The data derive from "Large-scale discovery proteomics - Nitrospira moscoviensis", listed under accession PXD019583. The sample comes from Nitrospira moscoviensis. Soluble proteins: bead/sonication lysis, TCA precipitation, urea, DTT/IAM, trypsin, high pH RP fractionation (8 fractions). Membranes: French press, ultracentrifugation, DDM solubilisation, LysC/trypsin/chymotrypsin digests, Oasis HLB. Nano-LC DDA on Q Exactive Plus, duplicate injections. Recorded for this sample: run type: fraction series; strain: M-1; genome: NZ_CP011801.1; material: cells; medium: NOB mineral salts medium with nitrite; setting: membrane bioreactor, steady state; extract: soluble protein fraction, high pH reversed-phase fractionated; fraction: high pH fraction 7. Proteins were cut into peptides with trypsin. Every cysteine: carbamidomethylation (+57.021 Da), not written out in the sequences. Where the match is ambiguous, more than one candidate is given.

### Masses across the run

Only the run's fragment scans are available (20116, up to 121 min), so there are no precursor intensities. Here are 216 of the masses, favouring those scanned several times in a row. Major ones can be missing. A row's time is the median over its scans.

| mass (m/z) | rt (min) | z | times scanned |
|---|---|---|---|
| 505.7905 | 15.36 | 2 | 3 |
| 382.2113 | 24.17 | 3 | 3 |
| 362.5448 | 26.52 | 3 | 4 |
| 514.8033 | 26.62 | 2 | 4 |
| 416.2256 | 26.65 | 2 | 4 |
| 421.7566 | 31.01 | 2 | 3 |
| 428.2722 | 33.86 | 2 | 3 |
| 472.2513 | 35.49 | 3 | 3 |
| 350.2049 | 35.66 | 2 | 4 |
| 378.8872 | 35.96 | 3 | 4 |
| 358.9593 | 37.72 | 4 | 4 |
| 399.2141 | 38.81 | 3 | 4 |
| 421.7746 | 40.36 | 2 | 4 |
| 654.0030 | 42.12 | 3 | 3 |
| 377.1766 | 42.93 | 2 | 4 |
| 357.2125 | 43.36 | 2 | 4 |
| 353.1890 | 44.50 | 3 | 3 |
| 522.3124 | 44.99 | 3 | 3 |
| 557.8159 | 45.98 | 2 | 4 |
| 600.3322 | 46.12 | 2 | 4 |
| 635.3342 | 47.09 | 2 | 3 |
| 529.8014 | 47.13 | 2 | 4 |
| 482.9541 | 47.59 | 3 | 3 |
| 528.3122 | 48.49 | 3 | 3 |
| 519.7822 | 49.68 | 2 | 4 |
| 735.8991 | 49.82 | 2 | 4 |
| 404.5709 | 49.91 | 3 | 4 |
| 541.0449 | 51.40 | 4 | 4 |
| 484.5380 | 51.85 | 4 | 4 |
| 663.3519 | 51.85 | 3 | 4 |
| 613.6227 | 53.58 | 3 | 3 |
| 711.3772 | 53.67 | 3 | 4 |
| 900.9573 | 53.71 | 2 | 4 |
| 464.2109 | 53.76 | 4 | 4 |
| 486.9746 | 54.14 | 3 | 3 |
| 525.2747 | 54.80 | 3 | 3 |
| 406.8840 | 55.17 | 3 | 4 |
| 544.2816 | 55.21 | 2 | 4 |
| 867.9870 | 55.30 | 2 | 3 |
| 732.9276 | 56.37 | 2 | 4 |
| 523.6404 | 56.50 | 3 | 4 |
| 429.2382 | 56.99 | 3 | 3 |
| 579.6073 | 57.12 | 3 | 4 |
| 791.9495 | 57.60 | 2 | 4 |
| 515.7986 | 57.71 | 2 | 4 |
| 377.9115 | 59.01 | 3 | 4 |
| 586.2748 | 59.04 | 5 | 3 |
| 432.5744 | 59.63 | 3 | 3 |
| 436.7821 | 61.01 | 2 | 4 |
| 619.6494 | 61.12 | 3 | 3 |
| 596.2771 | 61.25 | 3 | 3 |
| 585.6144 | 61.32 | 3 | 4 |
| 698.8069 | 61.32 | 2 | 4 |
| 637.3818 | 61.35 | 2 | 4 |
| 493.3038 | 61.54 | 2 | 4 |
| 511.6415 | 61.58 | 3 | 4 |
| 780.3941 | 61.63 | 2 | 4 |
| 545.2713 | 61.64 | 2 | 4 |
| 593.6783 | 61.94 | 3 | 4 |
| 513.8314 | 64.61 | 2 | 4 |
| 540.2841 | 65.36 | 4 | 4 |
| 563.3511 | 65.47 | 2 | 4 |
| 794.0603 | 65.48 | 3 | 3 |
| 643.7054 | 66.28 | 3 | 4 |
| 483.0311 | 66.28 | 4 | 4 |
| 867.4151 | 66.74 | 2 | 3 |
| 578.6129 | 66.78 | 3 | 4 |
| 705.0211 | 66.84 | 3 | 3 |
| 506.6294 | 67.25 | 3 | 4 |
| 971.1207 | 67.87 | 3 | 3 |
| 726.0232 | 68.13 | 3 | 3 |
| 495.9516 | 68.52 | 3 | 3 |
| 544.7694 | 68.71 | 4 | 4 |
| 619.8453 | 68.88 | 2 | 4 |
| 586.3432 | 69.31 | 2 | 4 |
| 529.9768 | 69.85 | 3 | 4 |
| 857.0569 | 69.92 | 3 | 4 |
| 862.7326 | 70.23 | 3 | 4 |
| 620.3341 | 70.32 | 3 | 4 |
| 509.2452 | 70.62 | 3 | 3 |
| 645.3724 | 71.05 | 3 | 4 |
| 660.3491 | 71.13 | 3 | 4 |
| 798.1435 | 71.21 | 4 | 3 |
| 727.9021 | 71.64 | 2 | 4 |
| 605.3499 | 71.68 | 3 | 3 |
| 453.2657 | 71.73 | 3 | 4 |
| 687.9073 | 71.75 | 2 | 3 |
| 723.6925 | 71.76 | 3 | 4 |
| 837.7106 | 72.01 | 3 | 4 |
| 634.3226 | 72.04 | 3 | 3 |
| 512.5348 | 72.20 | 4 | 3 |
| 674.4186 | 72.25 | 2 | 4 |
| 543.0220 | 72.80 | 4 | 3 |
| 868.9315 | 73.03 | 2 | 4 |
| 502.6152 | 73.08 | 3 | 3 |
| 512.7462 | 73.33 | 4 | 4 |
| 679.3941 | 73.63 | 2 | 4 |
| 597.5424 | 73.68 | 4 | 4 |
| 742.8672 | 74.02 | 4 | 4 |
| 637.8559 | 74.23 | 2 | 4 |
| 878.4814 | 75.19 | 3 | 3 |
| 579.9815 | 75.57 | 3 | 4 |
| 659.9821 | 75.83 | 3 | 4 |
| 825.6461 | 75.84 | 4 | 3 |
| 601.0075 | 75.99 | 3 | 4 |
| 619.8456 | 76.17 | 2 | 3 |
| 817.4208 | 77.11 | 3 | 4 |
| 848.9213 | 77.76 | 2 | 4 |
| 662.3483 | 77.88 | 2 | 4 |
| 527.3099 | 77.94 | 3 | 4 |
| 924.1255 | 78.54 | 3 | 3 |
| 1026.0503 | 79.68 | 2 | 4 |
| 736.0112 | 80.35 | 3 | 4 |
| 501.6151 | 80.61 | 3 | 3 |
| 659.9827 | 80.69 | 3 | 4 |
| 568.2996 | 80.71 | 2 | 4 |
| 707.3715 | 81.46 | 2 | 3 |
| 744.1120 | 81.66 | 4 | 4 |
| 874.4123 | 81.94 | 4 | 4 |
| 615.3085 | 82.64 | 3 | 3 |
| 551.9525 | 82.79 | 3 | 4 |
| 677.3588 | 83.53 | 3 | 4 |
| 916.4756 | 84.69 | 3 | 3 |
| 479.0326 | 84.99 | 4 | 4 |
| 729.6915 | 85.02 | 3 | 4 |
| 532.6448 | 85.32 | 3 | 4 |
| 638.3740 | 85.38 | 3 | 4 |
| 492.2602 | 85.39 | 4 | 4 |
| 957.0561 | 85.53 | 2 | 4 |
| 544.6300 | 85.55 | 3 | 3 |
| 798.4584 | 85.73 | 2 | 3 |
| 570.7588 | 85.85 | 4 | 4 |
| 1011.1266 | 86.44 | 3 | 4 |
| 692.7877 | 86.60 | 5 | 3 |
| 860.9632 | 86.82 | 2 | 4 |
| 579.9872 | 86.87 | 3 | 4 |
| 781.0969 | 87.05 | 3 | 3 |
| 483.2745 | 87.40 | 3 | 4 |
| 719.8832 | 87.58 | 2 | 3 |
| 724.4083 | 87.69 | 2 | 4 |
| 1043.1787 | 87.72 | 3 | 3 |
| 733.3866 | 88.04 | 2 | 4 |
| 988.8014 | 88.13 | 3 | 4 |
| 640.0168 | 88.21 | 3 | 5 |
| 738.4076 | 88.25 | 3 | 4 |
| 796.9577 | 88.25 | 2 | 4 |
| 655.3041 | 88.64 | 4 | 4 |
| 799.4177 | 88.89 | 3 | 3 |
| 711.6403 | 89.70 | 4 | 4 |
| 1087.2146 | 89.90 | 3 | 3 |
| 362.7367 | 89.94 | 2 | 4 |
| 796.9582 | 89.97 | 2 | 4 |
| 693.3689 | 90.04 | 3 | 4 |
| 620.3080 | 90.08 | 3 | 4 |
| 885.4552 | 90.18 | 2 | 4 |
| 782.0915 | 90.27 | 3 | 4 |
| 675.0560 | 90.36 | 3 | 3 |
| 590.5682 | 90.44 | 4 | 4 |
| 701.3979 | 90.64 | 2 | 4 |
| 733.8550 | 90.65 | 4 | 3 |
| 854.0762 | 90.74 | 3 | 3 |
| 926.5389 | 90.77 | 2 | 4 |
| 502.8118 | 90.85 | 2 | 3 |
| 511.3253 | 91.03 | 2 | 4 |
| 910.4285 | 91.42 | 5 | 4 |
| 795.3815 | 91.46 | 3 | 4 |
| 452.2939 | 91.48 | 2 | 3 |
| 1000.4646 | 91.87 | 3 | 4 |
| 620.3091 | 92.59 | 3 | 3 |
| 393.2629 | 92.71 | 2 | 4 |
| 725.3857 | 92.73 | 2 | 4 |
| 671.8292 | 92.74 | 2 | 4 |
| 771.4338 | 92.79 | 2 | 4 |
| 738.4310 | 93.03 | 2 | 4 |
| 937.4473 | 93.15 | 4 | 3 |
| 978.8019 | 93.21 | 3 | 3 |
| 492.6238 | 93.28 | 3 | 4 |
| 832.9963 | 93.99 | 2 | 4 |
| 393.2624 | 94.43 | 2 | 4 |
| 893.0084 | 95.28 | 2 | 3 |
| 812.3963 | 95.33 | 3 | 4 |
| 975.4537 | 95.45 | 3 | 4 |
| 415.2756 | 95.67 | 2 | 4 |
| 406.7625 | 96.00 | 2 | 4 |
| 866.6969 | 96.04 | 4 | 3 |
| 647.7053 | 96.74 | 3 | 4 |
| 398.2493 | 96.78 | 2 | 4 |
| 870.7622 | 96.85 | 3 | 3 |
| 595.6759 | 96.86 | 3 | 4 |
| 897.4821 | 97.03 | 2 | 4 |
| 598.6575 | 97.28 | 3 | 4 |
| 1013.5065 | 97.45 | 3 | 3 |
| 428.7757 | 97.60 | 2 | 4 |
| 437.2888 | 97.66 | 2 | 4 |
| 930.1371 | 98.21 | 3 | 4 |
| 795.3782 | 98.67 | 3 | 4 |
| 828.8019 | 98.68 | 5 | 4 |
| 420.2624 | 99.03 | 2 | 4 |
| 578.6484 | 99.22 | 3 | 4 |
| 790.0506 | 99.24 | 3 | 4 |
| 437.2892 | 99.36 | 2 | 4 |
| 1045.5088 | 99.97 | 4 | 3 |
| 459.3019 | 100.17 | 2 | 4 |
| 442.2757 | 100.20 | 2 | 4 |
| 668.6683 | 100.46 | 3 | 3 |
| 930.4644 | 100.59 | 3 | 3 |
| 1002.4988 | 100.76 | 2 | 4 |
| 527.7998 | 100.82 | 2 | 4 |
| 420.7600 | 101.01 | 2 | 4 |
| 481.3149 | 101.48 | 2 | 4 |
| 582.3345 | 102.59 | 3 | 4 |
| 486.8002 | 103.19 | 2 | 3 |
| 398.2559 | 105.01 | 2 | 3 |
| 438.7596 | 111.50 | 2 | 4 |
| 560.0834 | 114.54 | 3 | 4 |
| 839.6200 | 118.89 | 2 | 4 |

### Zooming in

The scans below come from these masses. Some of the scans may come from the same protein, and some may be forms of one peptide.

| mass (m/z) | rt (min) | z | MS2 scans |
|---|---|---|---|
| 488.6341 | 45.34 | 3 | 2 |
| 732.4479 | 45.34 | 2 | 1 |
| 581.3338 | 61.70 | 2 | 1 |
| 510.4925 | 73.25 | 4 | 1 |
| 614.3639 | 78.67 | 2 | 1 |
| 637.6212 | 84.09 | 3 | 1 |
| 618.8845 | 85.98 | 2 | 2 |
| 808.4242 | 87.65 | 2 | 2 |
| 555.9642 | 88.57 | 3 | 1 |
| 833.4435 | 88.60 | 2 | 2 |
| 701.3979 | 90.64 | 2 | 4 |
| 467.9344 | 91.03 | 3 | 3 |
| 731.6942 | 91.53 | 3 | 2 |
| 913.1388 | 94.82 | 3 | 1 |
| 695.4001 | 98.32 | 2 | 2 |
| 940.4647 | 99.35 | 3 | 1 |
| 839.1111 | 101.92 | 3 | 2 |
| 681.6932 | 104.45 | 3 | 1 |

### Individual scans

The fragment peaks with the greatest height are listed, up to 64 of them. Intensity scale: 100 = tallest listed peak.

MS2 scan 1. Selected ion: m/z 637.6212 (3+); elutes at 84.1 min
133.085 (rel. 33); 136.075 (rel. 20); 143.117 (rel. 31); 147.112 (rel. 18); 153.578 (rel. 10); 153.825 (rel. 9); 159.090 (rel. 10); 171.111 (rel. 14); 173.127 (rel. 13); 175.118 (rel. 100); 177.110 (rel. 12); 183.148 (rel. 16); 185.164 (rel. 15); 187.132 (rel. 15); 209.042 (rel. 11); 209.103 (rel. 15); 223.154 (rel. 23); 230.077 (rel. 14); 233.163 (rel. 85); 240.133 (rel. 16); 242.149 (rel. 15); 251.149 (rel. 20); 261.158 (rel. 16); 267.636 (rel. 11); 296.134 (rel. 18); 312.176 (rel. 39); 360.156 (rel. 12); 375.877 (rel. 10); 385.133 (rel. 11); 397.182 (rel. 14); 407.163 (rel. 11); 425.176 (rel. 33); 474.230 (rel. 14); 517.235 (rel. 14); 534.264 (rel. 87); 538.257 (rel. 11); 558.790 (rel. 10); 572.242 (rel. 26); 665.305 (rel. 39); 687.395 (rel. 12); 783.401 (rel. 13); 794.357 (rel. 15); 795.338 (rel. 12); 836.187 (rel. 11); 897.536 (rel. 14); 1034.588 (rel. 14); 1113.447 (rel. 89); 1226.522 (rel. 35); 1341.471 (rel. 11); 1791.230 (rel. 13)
Ions assigned: 175.118 [y1 +R]; 534.264 [y4 +PFD]; 267.636 [y4++]; 665.305 [y5 +M]; 794.357 [y6 +E]; 1113.447 [y9 +GMM]; 1226.522 [y10 +I]; 261.158 [b2 +LF]; 517.235 [y4-NH3]; 233.163 [a2]; 143.117 [internal IG-CO]; 171.111 [internal IG]; 209.103 [internal AH]; 223.154 [internal HI-CO]; 251.149 [internal HI]; 296.134 [internal SAH]; 360.156 [internal PFD]; 425.176 [internal ESAH]
First choice: LFESAHIGMMEMPFDR
Estimated confidence: high
From: Branched-chain-amino-acid aminotransferase (ilvE, A0A0K2GA12)

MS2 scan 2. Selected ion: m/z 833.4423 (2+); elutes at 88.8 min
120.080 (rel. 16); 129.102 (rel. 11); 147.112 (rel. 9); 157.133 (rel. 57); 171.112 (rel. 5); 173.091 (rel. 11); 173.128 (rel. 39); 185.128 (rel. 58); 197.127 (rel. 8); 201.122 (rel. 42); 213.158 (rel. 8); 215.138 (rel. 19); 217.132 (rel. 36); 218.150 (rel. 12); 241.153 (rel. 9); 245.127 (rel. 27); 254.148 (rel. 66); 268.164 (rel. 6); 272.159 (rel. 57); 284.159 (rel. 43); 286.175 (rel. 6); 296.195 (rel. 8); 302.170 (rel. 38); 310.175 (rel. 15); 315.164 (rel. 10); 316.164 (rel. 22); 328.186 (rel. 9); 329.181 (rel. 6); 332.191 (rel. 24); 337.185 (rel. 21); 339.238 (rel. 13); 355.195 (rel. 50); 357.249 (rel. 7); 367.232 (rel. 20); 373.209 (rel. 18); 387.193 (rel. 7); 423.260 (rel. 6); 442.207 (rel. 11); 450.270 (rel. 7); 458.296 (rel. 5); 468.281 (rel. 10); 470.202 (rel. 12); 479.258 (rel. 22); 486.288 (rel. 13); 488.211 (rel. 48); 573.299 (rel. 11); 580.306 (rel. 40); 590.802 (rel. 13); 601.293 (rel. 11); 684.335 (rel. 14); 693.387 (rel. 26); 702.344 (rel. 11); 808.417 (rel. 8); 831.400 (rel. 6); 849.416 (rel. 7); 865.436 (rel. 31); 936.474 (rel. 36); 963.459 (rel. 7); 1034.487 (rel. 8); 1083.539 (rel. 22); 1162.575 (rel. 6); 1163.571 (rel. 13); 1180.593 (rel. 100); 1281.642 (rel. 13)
Ions assigned: 147.112 [y1 +K]; 218.150 [y2 +A]; 332.191 [y3 +N]; 479.258 [y4 +F]; 580.306 [y5 +T]; 693.387 [y6 +I]; 808.417 [y7 +D]; 865.436 [y8 +G]; 936.474 [y9 +A]; 1083.539 [y10 +F]; 1180.593 [y11 +P]; 590.802 [y11++]; 1281.642 [y12 +T]; 185.128 [b2 +AL]; 272.159 [b3 +S]; 486.288 [b5 +LT]; 129.102 [y1-H2O]; 201.122 [y2-NH3]; 315.164 [y3-NH3]; 1162.575 [y11-H2O]; 1163.571 [y11-NH3]; 254.148 [b3-H2O]; 367.232 [b4-H2O]; 468.281 [b5-H2O]; 157.133 [a2]; 458.296 [a5]; 197.127 [internal LT-H2O]; 215.138 [internal LT]; 217.132 [internal PF-CO]; 245.127 [internal PF]; 284.159 [internal SLT-H2O]; 302.170 [internal SLT]; 316.164 [internal PFA]; 488.211 [internal PFAGD]; 601.293 [internal PFAGDI]; 120.080 [F immonium]
First choice: ALSLTPFAGDITFNAK
Estimated confidence: very high
From: CRISPR-associated protein Cas7/Cst2/DevR (devR, A0A0K2GBH8)

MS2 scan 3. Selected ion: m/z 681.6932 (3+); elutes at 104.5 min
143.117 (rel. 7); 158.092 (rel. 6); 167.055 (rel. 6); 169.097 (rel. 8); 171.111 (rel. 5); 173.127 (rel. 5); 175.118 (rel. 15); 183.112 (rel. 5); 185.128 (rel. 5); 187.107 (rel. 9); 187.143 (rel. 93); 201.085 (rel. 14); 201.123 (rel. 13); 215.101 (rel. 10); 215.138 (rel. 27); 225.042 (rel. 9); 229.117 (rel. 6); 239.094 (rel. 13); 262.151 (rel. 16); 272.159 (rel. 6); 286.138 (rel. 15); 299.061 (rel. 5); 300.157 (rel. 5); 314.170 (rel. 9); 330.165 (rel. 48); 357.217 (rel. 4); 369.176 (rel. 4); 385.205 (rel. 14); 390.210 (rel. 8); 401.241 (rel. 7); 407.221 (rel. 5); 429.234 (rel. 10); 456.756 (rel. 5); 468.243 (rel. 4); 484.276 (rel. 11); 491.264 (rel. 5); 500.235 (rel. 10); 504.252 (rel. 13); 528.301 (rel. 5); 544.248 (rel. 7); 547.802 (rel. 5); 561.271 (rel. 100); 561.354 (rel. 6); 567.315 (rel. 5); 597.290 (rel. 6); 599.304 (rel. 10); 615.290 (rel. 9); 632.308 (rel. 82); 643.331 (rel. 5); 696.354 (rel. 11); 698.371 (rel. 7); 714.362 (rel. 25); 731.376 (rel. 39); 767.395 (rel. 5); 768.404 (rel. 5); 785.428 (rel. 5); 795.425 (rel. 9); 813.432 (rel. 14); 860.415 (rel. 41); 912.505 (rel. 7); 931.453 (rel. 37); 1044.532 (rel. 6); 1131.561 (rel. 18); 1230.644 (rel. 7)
Ions assigned: 175.118 [y1 +R]; 262.151 [y2 +S]; 390.210 [y3 +Q]; 504.252 [y4 +N]; 561.271 [y5 +G]; 632.308 [y6 +A]; 731.376 [y7 +V]; 860.415 [y8 +E]; 931.453 [y9 +A]; 1044.532 [y10 +L]; 1131.561 [y11 +S]; 1230.644 [y12 +V]; 215.138 [b2 +TL]; 330.165 [b3 +D]; 429.234 [b4 +V]; 528.301 [b5 +V]; 643.331 [b6 +D]; 714.362 [b7 +A]; 813.432 [b8 +V]; 912.505 [b9 +V]; 158.092 [y1-NH3]; 544.248 [y5-NH3]; 615.290 [y6-NH3]; 696.354 [b7-H2O]; 795.425 [b8-H2O]; 187.143 [a2]; 401.241 [a4]; 143.117 [internal AV-CO]; 169.097 [internal VS-H2O]; 171.111 [internal AV]; 173.127 [internal SL-CO]; 183.112 [internal SL-H2O]; 185.128 [internal LA]; 187.107 [internal VS]; 201.085 [internal AE]; 201.123 [internal SL]; 215.101 [internal DV]; 229.117 [internal LD]; 272.159 [internal SLA]; 286.138 [internal VDA]; 300.157 [internal AEV]; 314.170 [internal DVV]; 385.205 [internal VVDA]
First choice: TLDVVDAVVSLAEVAGNQSR
Estimated confidence: very high
From: CRISPR-associated protein Cas7/Cst2/DevR (devR, A0A0K2GBH8)

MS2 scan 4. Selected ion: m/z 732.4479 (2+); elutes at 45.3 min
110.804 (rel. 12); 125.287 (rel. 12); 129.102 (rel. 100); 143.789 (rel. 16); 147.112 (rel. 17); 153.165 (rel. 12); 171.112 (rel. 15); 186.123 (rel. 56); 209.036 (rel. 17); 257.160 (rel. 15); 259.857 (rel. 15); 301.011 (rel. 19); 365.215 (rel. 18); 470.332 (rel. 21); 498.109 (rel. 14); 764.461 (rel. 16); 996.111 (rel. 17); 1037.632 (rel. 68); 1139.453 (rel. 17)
Ions assigned: 147.112 [y1 +K]; 1037.632 [y10]; 171.112 [b2 +IG]; 129.102 [y1-H2O]; 257.160 [y2-H2O]
First choice: IGAGKPGPITLALQK
Estimated confidence: low
From: Branched-chain-amino-acid aminotransferase (ilvE, A0A0K2GA12), if the peptide is right

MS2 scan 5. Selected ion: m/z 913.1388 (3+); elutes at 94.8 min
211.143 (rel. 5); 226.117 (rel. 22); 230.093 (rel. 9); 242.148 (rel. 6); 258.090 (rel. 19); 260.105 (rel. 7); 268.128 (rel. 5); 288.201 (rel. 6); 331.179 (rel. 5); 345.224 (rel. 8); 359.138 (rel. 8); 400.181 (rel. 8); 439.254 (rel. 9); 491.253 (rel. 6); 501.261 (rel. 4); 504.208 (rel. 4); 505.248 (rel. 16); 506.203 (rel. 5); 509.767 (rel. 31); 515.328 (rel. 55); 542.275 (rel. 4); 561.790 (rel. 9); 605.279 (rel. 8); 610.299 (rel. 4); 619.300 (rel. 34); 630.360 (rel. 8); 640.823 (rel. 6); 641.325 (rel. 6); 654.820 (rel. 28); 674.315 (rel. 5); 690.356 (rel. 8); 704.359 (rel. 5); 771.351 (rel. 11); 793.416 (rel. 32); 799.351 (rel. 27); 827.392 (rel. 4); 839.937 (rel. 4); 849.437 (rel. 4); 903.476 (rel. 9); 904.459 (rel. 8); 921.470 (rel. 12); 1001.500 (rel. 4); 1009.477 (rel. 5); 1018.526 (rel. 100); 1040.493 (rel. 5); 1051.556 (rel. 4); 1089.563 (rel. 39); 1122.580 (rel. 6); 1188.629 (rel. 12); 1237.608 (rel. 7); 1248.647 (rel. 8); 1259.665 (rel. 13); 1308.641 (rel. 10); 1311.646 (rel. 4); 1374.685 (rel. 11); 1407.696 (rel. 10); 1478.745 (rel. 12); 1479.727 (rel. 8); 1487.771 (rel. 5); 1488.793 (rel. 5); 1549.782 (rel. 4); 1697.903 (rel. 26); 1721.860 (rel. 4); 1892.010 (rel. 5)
Ions assigned: 288.201 [y2 +LR]; 345.224 [y3 +G]; 515.328 [y5 +GI]; 630.360 [y6 +D]; 793.416 [y7 +Y]; 921.470 [y8 +Q]; 1018.526 [y9 +P]; 509.767 [y9++]; 1089.563 [y10 +A]; 1188.629 [y11 +V]; 1259.665 [y12 +A]; 1374.685 [y13 +D]; 1487.771 [y14 +L]; 1697.903 [y16 +PL]; 1892.010 [y18 +GH]; 1248.647 [y23++]; 242.148 [b3 +AGI]; 1040.493 [b10]; 1478.745 [b14]; 1549.782 [b15 +A]; 903.476 [y8-H2O]; 904.459 [y8-NH3]; 1001.500 [y9-NH3]; 501.261 [y9-NH3++]; 211.143 [internal IP]; 226.117 [internal PQ]; 230.093 [internal PC-CO]; 258.090 [internal PC]; 359.138 [internal PCT]; 439.254 [internal PLLD]; 504.208 [internal PQYD]; 506.203 [internal PCTF]; 674.315 [internal PQYDGI]
First choice: AGIPCTFVGHPLLDAVAPQYDGIGLR
Estimated confidence: very high
From: Lipid-A-disaccharide synthase (lpxB, A0A0K2GG48)

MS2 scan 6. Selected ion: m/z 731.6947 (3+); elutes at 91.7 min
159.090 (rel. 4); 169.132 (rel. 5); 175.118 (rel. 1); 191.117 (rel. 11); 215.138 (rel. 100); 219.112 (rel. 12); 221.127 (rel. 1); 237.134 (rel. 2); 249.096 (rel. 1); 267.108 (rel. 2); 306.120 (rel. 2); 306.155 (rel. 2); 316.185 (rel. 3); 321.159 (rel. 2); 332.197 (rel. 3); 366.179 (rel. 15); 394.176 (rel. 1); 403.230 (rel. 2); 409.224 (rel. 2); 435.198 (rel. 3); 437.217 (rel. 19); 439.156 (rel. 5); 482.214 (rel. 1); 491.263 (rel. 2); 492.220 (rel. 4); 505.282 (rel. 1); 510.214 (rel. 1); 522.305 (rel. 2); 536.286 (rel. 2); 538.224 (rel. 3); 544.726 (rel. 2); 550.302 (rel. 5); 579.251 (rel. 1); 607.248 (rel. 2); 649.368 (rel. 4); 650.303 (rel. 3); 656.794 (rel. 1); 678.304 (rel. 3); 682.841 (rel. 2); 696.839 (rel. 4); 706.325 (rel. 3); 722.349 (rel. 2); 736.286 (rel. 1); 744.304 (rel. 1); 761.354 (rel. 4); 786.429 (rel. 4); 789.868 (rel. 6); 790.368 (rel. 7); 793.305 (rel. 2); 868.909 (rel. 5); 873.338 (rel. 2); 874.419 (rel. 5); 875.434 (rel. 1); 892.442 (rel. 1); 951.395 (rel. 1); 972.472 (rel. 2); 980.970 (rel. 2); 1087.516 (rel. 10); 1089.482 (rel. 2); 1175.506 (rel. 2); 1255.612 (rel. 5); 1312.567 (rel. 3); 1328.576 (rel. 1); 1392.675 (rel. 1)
Ions assigned: 215.138 [y2 +PV]; 316.185 [y3 +T]; 219.112 [b2 +AF]; 366.179 [b3 +F]; 437.217 [b4 +A]; 550.302 [b5 +I]; 649.368 [b6 +V]; 786.429 [b7 +H]; 1087.516 [b10 +GED]; 1255.612 [b12 +PA]; 1392.675 [b13 +H]; 696.839 [b13++]; 761.354 [b14++ +E]; 789.868 [b15++ +G]; 980.970 [b18-H2O++]; 191.117 [a2]; 409.224 [a4]; 522.305 [a5]; 237.134 [internal VH]; 249.096 [internal HE-H2O]; 267.108 [internal HE]; 306.155 [internal PAH]; 332.197 [internal FAI]; 435.198 [internal PAHE]; 439.156 [internal HGED]; 492.220 [internal PAHEG]; 159.090 [W immonium]; 790.368 [b15++ 13C]
First choice: AFFAIVHGEDPAHEGWLTPV
Estimated confidence: very high
From: Branched-chain-amino-acid aminotransferase (ilvE, A0A0K2GA12)

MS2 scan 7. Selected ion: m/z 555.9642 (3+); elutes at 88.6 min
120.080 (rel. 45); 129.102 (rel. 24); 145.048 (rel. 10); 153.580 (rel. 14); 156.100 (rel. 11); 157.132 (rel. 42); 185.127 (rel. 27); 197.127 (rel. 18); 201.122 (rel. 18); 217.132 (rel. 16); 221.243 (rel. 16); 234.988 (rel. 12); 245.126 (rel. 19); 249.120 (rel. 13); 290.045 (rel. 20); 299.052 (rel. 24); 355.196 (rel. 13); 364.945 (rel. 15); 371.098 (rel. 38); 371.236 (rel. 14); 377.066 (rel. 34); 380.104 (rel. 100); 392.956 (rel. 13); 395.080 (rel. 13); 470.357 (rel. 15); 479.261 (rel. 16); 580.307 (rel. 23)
The same neutral mass as scan 2, in a different charge state and at about the same time. Shared peaks include that scan's b2, y4 and y5.
Ions assigned: 479.261 [y4]; 580.307 [y5 +T]; 185.127 [b2 +AL]; 129.102 [y1-H2O]; 201.122 [y2-NH3]; 157.132 [a2]; 120.080 [F immonium]
First choice: ALSLTPFAGDITFNAK
Estimated confidence: low
From: CRISPR-associated protein Cas7/Cst2/DevR (devR, A0A0K2GBH8), if the peptide is right

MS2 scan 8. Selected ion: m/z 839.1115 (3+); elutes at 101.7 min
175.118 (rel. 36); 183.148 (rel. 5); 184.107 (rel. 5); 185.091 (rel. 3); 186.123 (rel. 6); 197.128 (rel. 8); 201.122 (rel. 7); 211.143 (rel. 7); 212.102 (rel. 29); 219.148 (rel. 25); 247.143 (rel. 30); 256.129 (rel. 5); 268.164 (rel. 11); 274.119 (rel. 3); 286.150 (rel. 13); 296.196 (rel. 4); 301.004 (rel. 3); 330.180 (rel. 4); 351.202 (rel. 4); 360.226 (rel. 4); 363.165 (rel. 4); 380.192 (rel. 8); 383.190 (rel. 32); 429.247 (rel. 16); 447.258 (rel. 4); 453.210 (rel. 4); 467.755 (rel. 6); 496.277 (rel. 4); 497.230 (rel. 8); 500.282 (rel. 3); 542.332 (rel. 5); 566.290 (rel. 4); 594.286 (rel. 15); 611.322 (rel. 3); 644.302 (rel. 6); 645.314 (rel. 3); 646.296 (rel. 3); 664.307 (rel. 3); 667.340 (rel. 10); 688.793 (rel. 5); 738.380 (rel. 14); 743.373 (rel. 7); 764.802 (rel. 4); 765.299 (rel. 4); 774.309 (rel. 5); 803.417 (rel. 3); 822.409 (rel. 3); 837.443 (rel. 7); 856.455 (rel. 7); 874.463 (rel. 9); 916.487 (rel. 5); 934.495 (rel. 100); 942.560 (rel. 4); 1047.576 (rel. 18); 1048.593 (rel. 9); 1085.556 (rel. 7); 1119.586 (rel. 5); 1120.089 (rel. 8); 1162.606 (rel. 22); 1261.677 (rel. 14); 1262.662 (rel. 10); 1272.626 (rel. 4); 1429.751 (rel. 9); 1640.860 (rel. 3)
Ions assigned: 175.118 [y1 +R]; 453.210 [y3 +YD]; 566.290 [y4 +L]; 667.340 [y5 +T]; 738.380 [y6 +A]; 837.443 [y7 +V]; 934.495 [y8 +P]; 467.755 [y8++]; 1047.576 [y9 +L]; 1162.606 [y10 +D]; 1261.677 [y11 +V]; 1429.751 [y13 +PA]; 1640.860 [y15 +PN]; 856.455 [y16++ +A]; 247.143 [b2 +FV]; 360.226 [b3 +I]; 447.258 [b4 +S]; 803.417 [b8]; 874.463 [b9 +A]; 1085.556 [b11 +PN]; 916.487 [y8-H2O]; 429.247 [b4-H2O]; 542.332 [b5-H2O]; 219.148 [a2]; 183.148 [internal LP-CO]; 184.107 [internal PN-CO]; 197.128 [internal PV]; 201.122 [internal IS]; 211.143 [internal LP]; 212.102 [internal PN]; 268.164 [internal PAV]; 380.192 [internal APNP]; 383.190 [internal PAVD]; 496.277 [internal PAVDL]; 594.286 [internal PNPAVD]
First choice: FVISIADGAPNPAVDLPVATLYDR picked at isotope +1
Estimated confidence: very high
From: Phosphoribosylformylglycinamidine synthase subunit PurL (purL, A0A0K2G9U4)

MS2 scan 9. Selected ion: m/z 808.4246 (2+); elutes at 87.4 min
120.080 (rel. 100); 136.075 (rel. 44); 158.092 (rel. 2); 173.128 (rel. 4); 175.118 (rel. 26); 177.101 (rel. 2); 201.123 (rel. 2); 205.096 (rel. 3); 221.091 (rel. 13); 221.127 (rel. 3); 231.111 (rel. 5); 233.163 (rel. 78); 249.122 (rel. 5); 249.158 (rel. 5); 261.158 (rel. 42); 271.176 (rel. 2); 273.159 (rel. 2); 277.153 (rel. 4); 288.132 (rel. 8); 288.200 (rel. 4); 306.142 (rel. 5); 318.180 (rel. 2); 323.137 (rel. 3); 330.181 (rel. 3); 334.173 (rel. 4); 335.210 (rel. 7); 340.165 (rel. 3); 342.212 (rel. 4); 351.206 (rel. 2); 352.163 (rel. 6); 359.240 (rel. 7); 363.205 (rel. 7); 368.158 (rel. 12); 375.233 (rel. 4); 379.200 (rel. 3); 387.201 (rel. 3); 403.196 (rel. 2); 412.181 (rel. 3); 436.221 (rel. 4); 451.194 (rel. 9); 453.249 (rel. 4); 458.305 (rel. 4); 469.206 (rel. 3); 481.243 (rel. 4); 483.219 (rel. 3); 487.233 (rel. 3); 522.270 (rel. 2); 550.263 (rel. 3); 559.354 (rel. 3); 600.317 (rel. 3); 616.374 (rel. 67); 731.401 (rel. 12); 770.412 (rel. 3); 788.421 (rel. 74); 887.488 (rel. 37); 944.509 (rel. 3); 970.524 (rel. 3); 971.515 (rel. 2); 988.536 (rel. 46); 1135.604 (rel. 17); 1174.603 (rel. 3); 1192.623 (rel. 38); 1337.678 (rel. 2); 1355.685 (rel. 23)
Ions assigned: 175.118 [y1 +R]; 288.200 [y2 +I]; 359.240 [y3 +A]; 458.305 [y4 +V]; 559.354 [y5 +T]; 616.374 [y6 +G]; 731.401 [y7 +D]; 788.421 [y8 +G]; 887.488 [y9 +V]; 988.536 [y10 +T]; 1135.604 [y11 +F]; 1192.623 [y12 +G]; 1355.685 [y13 +Y]; 261.158 [b2 +FL]; 481.243 [b4 +YG]; 158.092 [y1-NH3]; 271.176 [y2-NH3]; 342.212 [y3-NH3]; 770.412 [y8-H2O]; 970.524 [y10-H2O]; 971.515 [y10-NH3]; 1337.678 [y13-H2O]; 233.163 [a2]; 453.249 [a4]; 173.128 [internal TV-CO]; 177.101 [internal GF-CO]; 201.123 [internal TV]; 205.096 [internal GF]; 221.091 [internal YG]; 221.127 [internal FT-CO]; 231.111 [internal FT-H2O]; 249.122 [internal FT]; 249.158 [internal LY-CO]; 277.153 [internal LY]; 288.132 [internal GFT-H2O]; 306.142 [internal GFT]; 334.173 [internal LYG]; 368.158 [internal YGF]; 469.206 [internal YGFT]; 120.080 [F immonium]; 136.075 [Y immonium]
First choice: FLYGFTVGDGTVAIR
Estimated confidence: very high
From: CRISPR-associated protein Cas7/Cst2/DevR (devR, A0A0K2GBH8)

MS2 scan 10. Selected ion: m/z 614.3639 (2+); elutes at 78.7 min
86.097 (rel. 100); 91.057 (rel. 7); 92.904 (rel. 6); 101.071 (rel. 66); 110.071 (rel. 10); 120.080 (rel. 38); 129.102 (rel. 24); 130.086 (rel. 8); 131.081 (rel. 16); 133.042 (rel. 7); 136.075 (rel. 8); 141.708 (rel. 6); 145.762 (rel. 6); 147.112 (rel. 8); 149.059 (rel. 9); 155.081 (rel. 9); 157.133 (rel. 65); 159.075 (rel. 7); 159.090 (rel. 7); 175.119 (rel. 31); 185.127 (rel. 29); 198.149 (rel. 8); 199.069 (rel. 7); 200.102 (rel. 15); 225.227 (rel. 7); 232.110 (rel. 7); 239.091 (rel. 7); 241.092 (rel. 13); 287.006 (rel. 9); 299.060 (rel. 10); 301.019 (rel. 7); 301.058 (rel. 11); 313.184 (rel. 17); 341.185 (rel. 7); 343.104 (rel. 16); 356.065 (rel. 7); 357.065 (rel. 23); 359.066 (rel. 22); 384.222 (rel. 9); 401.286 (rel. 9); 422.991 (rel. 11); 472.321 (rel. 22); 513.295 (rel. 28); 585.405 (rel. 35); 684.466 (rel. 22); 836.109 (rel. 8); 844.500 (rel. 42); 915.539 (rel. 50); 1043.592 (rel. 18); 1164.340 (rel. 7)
Ions assigned: 175.119 [y1 +R]; 401.286 [y3 +LI]; 472.321 [y4 +A]; 585.405 [y5 +L]; 684.466 [y6 +V]; 844.500 [y7 +C]; 915.539 [y8 +A]; 1043.592 [y9 +Q]; 185.127 [b2 +AL]; 313.184 [b3 +Q]; 384.222 [b4 +A]; 157.133 [a2]; 200.102 [internal QA]; 86.097 [L/I immonium]; 101.071 [Q immonium]; 133.042 [C(cam) immonium]
First choice: ALQACVLALIR
Estimated confidence: very high
From: Phosphoribosylformylglycinamidine synthase subunit PurL (purL, A0A0K2G9U4)

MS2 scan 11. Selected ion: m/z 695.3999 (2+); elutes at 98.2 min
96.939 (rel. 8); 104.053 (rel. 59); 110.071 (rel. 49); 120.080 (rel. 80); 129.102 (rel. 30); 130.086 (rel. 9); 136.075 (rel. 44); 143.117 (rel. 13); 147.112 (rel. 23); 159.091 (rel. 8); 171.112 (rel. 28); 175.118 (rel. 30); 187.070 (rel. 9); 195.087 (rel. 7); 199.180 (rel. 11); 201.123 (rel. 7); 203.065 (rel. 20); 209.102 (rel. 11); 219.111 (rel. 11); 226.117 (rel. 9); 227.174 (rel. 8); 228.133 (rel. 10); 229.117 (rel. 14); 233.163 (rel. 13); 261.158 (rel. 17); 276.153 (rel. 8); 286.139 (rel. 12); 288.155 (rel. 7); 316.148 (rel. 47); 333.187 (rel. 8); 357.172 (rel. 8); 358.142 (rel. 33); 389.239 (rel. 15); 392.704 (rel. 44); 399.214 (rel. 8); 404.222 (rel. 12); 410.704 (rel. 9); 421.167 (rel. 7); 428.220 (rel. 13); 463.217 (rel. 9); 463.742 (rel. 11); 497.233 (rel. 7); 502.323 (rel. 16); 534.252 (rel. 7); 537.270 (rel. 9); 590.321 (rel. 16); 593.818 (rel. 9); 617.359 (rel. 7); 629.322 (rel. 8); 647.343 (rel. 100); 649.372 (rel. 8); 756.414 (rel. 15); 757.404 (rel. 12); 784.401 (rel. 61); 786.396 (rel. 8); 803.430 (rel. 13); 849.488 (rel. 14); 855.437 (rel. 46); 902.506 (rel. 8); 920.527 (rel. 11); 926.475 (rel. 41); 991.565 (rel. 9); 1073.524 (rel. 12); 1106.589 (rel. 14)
Ions assigned: 147.112 [y1 +K]; 276.153 [y2 +E]; 389.239 [y3 +L]; 502.323 [y4 +L]; 849.488 [y7 +SLF]; 920.527 [y8 +A]; 991.565 [y9 +A]; 1106.589 [y10 +D]; 171.112 [b2 +IG]; 399.214 [b4 +LD]; 129.102 [y1-H2O]; 130.086 [y1-NH3]; 143.117 [a2]; 120.080 [F immonium]
First choice: IGLDAASLFLLEK
Estimated confidence: very high
From: Glycosyltransferase 2-like domain-containing protein (NITMOv2_3499, A0A0K2GG19)

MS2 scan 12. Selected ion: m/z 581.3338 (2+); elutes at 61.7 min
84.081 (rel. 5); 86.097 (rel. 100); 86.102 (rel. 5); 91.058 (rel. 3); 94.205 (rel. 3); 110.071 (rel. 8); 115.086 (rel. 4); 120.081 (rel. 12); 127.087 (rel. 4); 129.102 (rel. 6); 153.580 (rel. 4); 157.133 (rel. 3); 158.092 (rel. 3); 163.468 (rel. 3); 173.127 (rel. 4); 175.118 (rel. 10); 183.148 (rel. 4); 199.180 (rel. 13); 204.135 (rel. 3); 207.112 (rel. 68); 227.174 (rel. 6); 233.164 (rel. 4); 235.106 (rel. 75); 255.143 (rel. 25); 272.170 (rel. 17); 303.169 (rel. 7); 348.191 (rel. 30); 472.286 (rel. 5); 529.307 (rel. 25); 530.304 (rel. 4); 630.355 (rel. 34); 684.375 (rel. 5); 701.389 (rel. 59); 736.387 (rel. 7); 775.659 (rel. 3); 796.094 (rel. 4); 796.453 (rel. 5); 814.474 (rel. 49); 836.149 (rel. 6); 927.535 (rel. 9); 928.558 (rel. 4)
Ions assigned: 175.118 [y1 +R]; 272.170 [y2 +P]; 472.286 [y4 +SI]; 529.307 [y5 +G]; 630.355 [y6 +T]; 701.389 [y7 +A]; 814.474 [y8 +L]; 235.106 [b2 +SF]; 348.191 [b3 +I]; 158.092 [y1-NH3]; 255.143 [y2-NH3]; 207.112 [a2]; 199.180 [internal IL-CO]; 227.174 [internal IL]; 86.097 [L/I immonium]; 120.081 [F immonium]
First choice: SFILATGSIPR
Estimated confidence: very high
From: Dihydrolipoyl dehydrogenase (lpd, A0A0K2GJQ9)

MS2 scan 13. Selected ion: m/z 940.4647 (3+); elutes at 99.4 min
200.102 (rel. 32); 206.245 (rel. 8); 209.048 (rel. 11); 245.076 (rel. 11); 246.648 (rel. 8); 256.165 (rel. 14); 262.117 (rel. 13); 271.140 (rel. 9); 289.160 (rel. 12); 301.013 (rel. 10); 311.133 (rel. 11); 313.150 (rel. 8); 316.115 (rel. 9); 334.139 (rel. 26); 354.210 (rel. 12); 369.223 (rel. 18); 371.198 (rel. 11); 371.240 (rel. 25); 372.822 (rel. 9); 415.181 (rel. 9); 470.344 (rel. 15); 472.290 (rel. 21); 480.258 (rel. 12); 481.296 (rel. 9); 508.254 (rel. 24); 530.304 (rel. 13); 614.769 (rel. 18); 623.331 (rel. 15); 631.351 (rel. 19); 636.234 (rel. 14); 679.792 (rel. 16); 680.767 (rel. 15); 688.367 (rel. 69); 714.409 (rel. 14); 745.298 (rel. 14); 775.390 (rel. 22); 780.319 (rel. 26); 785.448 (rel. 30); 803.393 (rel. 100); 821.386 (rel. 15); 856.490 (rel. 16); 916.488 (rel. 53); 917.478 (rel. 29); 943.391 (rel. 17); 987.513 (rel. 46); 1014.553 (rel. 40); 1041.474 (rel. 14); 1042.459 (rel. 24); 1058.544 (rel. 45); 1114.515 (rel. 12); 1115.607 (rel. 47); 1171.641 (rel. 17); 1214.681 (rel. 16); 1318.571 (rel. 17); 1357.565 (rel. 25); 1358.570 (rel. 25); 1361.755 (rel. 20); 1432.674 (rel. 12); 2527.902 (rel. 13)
Ions assigned: 371.240 [y3 +PVR]; 472.290 [y4 +T]; 714.409 [y6 +EL]; 785.448 [y7 +A]; 856.490 [y8 +A]; 1014.553 [y10 +GT]; 1115.607 [y11 +T]; 1214.681 [y12 +V]; 1361.755 [y13 +F]; 780.319 [b6]; 943.391 [b7 +Y]; 1042.459 [b8 +V]; 614.769 [b10++ +AD]; 1357.565 [b11 +E]; 354.210 [y3-NH3]; 316.115 [internal ADE]; 415.181 [internal VADE]; 1358.570 [b11 13C]
First choice: FTRDEMYVADEVFVTGTAAELTPVR picked at isotope +2
Estimated confidence: very high
From: Branched-chain-amino-acid aminotransferase (ilvE, A0A0K2GA12)

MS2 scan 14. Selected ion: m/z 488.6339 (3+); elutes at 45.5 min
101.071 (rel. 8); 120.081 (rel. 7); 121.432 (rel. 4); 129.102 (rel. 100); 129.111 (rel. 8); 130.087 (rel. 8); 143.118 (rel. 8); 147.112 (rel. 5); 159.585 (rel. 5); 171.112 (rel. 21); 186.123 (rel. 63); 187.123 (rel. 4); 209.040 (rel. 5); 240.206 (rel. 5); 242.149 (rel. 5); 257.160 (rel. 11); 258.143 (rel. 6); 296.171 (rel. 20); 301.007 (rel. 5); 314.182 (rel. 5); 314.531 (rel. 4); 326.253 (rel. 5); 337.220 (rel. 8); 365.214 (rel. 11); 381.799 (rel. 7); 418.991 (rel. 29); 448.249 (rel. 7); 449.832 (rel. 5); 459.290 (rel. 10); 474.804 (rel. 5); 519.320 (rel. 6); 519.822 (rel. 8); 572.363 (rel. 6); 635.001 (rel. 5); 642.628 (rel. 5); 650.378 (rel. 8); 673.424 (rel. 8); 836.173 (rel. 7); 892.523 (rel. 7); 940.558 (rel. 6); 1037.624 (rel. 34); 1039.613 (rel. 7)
Ions assigned: 147.112 [y1 +K]; 459.290 [y4 +ALQ]; 673.424 [y6 +TL]; 337.220 [y6++]; 1037.624 [y10]; 519.320 [y10++]; 171.112 [b2 +IG]; 242.149 [b3 +A]; 892.523 [b10]; 129.102 [y1-H2O]; 130.087 [y1-NH3]; 257.160 [y2-H2O]; 258.143 [y2-NH3]; 143.118 [a2]; 314.182 [internal GAGK]; 365.214 [internal PGPI]; 101.071 [Q immonium]
First choice: IGAGKPGPITLALQK
Estimated confidence: very high
From: Branched-chain-amino-acid aminotransferase (ilvE, A0A0K2GA12)

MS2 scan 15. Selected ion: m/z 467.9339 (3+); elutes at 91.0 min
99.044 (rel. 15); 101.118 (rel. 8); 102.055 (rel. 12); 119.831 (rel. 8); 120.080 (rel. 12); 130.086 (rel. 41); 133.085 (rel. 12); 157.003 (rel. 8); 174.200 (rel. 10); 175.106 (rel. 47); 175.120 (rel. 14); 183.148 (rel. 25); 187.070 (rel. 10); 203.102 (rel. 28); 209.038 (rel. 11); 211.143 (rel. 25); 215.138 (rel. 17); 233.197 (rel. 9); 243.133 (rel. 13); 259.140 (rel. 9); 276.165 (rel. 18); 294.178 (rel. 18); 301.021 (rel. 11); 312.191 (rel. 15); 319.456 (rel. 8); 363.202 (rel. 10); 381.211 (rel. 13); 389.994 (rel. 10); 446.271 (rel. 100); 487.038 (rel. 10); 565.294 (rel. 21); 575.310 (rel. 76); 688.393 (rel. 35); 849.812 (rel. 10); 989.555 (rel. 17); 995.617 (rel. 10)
Ions assigned: 175.120 [y1 +R]; 276.165 [y2 +T]; 446.271 [y4 +GI]; 575.310 [y5 +E]; 688.393 [y6 +L]; 989.555 [y9 +TSI]; 203.102 [b2 +TT]; 259.140 [y2-NH3]; 175.106 [a2]; 183.148 [internal PL-CO]; 187.070 [internal EG]; 211.143 [internal PL]; 215.138 [internal LT]; 243.133 [internal LE]; 294.178 [internal TPL-H2O]; 312.191 [internal TPL]; 102.055 [E immonium]
First choice: TTPLTSILEGITR
Estimated confidence: very high
From: Branched-chain-amino-acid aminotransferase (ilvE, A0A0K2GA12)

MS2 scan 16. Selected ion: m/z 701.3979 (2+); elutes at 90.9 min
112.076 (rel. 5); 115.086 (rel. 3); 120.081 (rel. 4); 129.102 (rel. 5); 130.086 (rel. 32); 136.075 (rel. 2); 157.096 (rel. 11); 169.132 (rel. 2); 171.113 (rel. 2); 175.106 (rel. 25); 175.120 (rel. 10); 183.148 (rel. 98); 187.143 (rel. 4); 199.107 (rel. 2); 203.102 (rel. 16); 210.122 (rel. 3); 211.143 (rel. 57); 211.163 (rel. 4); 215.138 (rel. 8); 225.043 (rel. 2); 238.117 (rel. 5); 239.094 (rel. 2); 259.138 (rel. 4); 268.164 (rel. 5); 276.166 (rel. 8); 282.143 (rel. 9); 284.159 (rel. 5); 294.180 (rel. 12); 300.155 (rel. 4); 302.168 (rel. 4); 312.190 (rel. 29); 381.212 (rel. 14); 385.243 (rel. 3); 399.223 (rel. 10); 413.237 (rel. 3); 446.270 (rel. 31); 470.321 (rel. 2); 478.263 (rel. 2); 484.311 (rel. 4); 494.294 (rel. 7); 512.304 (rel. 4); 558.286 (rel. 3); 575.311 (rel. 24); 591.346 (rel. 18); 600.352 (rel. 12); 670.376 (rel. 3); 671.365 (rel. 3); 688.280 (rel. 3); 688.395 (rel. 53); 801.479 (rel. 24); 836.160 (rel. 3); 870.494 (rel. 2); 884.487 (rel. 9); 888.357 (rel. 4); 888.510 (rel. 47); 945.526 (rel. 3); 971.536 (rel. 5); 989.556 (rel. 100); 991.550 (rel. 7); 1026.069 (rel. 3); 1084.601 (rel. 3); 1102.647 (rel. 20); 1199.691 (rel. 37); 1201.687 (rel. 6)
Same neutral mass as scan 15, at another charge and at about the same time. Recurring here: that scan's b2, y1, y2, y4, y5, y6 and y9.
Ions assigned: 175.120 [y1 +R]; 276.166 [y2 +T]; 446.270 [y4 +GI]; 575.311 [y5 +E]; 688.395 [y6 +L]; 801.479 [y7 +I]; 888.510 [y8 +S]; 989.556 [y9 +T]; 1102.647 [y10 +L]; 1199.691 [y11 +P]; 600.352 [y11++]; 203.102 [b2 +TT]; 300.155 [b3 +P]; 413.237 [b4 +L]; 259.138 [y2-NH3]; 558.286 [y5-NH3]; 671.365 [y6-NH3]; 870.494 [y8-H2O]; 591.346 [y11-H2O++]; 282.143 [b3-H2O]; 175.106 [a2]; 385.243 [a4]; 171.113 [internal GI]; 183.148 [internal PL-CO]; 187.143 [internal LT-CO]; 199.107 [internal TP]; 211.143 [internal PL]; 215.138 [internal LT]; 284.159 [internal LTS-H2O]; 294.180 [internal TPL-H2O]; 302.168 [internal LTS]; 312.190 [internal TPL]; 399.223 [internal PLTS]; 512.304 [internal PLTSI]
First choice: TTPLTSILEGITR
Estimated confidence: very high
From: Branched-chain-amino-acid aminotransferase (ilvE, A0A0K2GA12)

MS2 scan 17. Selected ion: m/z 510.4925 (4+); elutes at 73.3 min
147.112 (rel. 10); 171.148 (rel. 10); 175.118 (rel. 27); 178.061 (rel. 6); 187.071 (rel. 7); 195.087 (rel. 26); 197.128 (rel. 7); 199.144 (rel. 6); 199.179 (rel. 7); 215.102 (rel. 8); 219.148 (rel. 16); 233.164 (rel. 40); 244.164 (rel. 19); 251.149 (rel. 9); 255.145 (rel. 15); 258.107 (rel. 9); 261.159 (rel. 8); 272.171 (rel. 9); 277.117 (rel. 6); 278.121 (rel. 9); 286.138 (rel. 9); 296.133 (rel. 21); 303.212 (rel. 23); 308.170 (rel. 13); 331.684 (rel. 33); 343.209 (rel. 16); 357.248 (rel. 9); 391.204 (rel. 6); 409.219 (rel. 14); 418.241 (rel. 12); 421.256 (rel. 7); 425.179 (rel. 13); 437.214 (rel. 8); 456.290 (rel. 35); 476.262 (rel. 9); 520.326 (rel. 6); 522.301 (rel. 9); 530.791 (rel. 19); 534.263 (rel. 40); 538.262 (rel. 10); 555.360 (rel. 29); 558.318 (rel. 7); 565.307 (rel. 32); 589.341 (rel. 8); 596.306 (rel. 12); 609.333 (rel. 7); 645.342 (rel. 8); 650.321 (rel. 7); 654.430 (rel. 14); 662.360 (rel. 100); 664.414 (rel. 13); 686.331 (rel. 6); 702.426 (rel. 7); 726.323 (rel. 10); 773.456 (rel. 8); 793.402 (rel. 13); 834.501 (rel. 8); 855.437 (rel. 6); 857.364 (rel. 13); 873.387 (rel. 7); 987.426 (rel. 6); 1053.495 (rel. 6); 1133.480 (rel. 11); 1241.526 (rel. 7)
Against scan 1, the neutral mass is about 128.10 Da heavier. Recurring here: that scan's b2. Shifted by that mass, divided by the ion's charge: that scan's y1 to 303.212 (y2 here), y4 to 662.360 (y5 here), y4++ to 331.684 (y5++ here), y5 to 793.402 (y6 here), y9 to 1241.526 (y10 here).
Ions assigned: 147.112 [y1 +K]; 303.212 [y2 +R]; 418.241 [y3 +D]; 565.307 [y4 +F]; 662.360 [y5 +P]; 331.684 [y5++]; 793.402 [y6 +M]; 1053.495 [y8 +ME]; 1241.526 [y10 +GM]; 261.159 [b2 +LF]; 855.437 [b8]; 645.342 [y5-NH3]; 233.164 [a2]; 296.133 [internal SAH]; 308.170 [internal HIG]; 409.219 [internal SAHI]; 425.179 [internal ESAH]
First choice: LFESAHIGMMEMPFDRK
Estimated confidence: very high
From: Branched-chain-amino-acid aminotransferase (ilvE, A0A0K2GA12)

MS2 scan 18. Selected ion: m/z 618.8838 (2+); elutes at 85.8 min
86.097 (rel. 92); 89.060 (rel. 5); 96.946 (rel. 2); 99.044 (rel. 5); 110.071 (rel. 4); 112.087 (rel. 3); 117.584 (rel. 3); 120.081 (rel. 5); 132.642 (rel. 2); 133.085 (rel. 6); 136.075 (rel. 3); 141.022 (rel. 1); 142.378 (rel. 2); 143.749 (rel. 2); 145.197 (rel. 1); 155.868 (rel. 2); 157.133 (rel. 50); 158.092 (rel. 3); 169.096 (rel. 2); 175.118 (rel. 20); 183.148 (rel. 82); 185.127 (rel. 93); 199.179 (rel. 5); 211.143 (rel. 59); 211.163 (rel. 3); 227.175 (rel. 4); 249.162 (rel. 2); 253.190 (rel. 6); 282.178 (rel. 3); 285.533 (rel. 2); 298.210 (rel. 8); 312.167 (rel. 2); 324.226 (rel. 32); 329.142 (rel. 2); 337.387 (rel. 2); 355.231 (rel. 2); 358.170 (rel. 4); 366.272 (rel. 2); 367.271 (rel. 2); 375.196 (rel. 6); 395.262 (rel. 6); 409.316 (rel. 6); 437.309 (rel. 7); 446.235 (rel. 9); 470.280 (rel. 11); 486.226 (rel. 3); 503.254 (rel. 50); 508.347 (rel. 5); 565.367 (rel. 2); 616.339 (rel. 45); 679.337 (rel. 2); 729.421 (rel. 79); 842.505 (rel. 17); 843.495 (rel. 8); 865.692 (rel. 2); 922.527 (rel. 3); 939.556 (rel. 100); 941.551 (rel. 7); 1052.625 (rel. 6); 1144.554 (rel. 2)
Ions assigned: 175.118 [y1 +R]; 375.196 [y3 +AE]; 446.235 [y4 +A]; 503.254 [y5 +G]; 616.339 [y6 +L]; 729.421 [y7 +L]; 842.505 [y8 +I]; 939.556 [y9 +P]; 470.280 [y9++]; 185.127 [b2 +AL]; 298.210 [b3 +L]; 395.262 [b4 +P]; 508.347 [b5 +I]; 158.092 [y1-NH3]; 358.170 [y3-NH3]; 486.226 [y5-NH3]; 922.527 [y9-NH3]; 157.133 [a2]; 367.271 [a4]; 183.148 [internal LP-CO]; 199.179 [internal LL-CO]; 211.143 [internal LP]; 227.175 [internal LL]; 324.226 [internal LLP]; 329.142 [internal GAAE]; 355.231 [internal LLGA]; 437.309 [internal LLPI]; 565.367 [internal PILLGA]; 86.097 [L/I immonium]; 112.087 [R-NH3 immonium]
First choice: ALLPILLGAAER
Estimated confidence: very high
From: Lipid-A-disaccharide synthase (lpxB, A0A0K2GG48)

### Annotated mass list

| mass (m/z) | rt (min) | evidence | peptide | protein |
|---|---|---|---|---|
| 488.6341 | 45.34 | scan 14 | IGAGKPGPITLALQK | ilvE |
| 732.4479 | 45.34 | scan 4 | IGAGKPGPITLALQK (uncertain) | ilvE, if the peptide is right |
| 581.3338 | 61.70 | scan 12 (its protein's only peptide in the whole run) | SFILATGSIPR | lpd (rests on one peptide) |
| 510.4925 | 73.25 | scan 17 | LFESAHIGMMEMPFDRK | ilvE |
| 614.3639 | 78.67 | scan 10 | ALQACVLALIR | purL |
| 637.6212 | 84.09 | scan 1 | LFESAHIGMMEMPFDR | ilvE |
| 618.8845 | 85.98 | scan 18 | ALLPILLGAAER | lpxB |
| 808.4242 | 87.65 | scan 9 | FLYGFTVGDGTVAIR | devR |
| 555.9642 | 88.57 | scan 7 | ALSLTPFAGDITFNAK (uncertain) | devR, if the peptide is right |
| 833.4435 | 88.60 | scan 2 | ALSLTPFAGDITFNAK | devR |
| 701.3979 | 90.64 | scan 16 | TTPLTSILEGITR | ilvE |
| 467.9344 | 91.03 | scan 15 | TTPLTSILEGITR | ilvE |
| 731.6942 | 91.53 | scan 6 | AFFAIVHGEDPAHEGWLTPV | ilvE |
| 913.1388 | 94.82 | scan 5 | AGIPCTFVGHPLLDAVAPQYDGIGLR | lpxB |
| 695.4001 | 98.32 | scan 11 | IGLDAASLFLLEK | Glycosyltransferase 2-like domain-containing protein (A0A0K2GG19) |
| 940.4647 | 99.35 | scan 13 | FTRDEMYVADEVFVTGTAAELTPVR picked at isotope +2 | ilvE |
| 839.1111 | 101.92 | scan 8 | FVISIADGAPNPAVDLPVATLYDR picked at isotope +1 | purL |
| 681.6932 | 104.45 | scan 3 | TLDVVDAVVSLAEVAGNQSR | devR |

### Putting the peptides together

- Scans 1, 6, 13, 14, 15, 16 and 17: 6 peptides of Branched-chain-amino-acid aminotransferase (ilvE, A0A0K2GA12). These scans cover residues 60-76, 208-220, 239-263 and 270-304 of its 304 residues. Scan 4 may belong here too.
- Scans 2, 3 and 9: 3 peptides of CRISPR-associated protein Cas7/Cst2/DevR (devR, A0A0K2GBH8). These scans cover residues 147-162, 198-217 and 239-253 of its 314 residues. Scan 7 may belong here too.
- Scans 5 and 18: 2 peptides of Lipid-A-disaccharide synthase (lpxB, A0A0K2GG48). These scans cover residues 151-176 and 201-212 of its 376 residues.
- Scans 8 and 10: 2 peptides of Phosphoribosylformylglycinamidine synthase subunit PurL (purL, A0A0K2G9U4). These scans cover residues 608-618 and 708-731 of its 743 residues.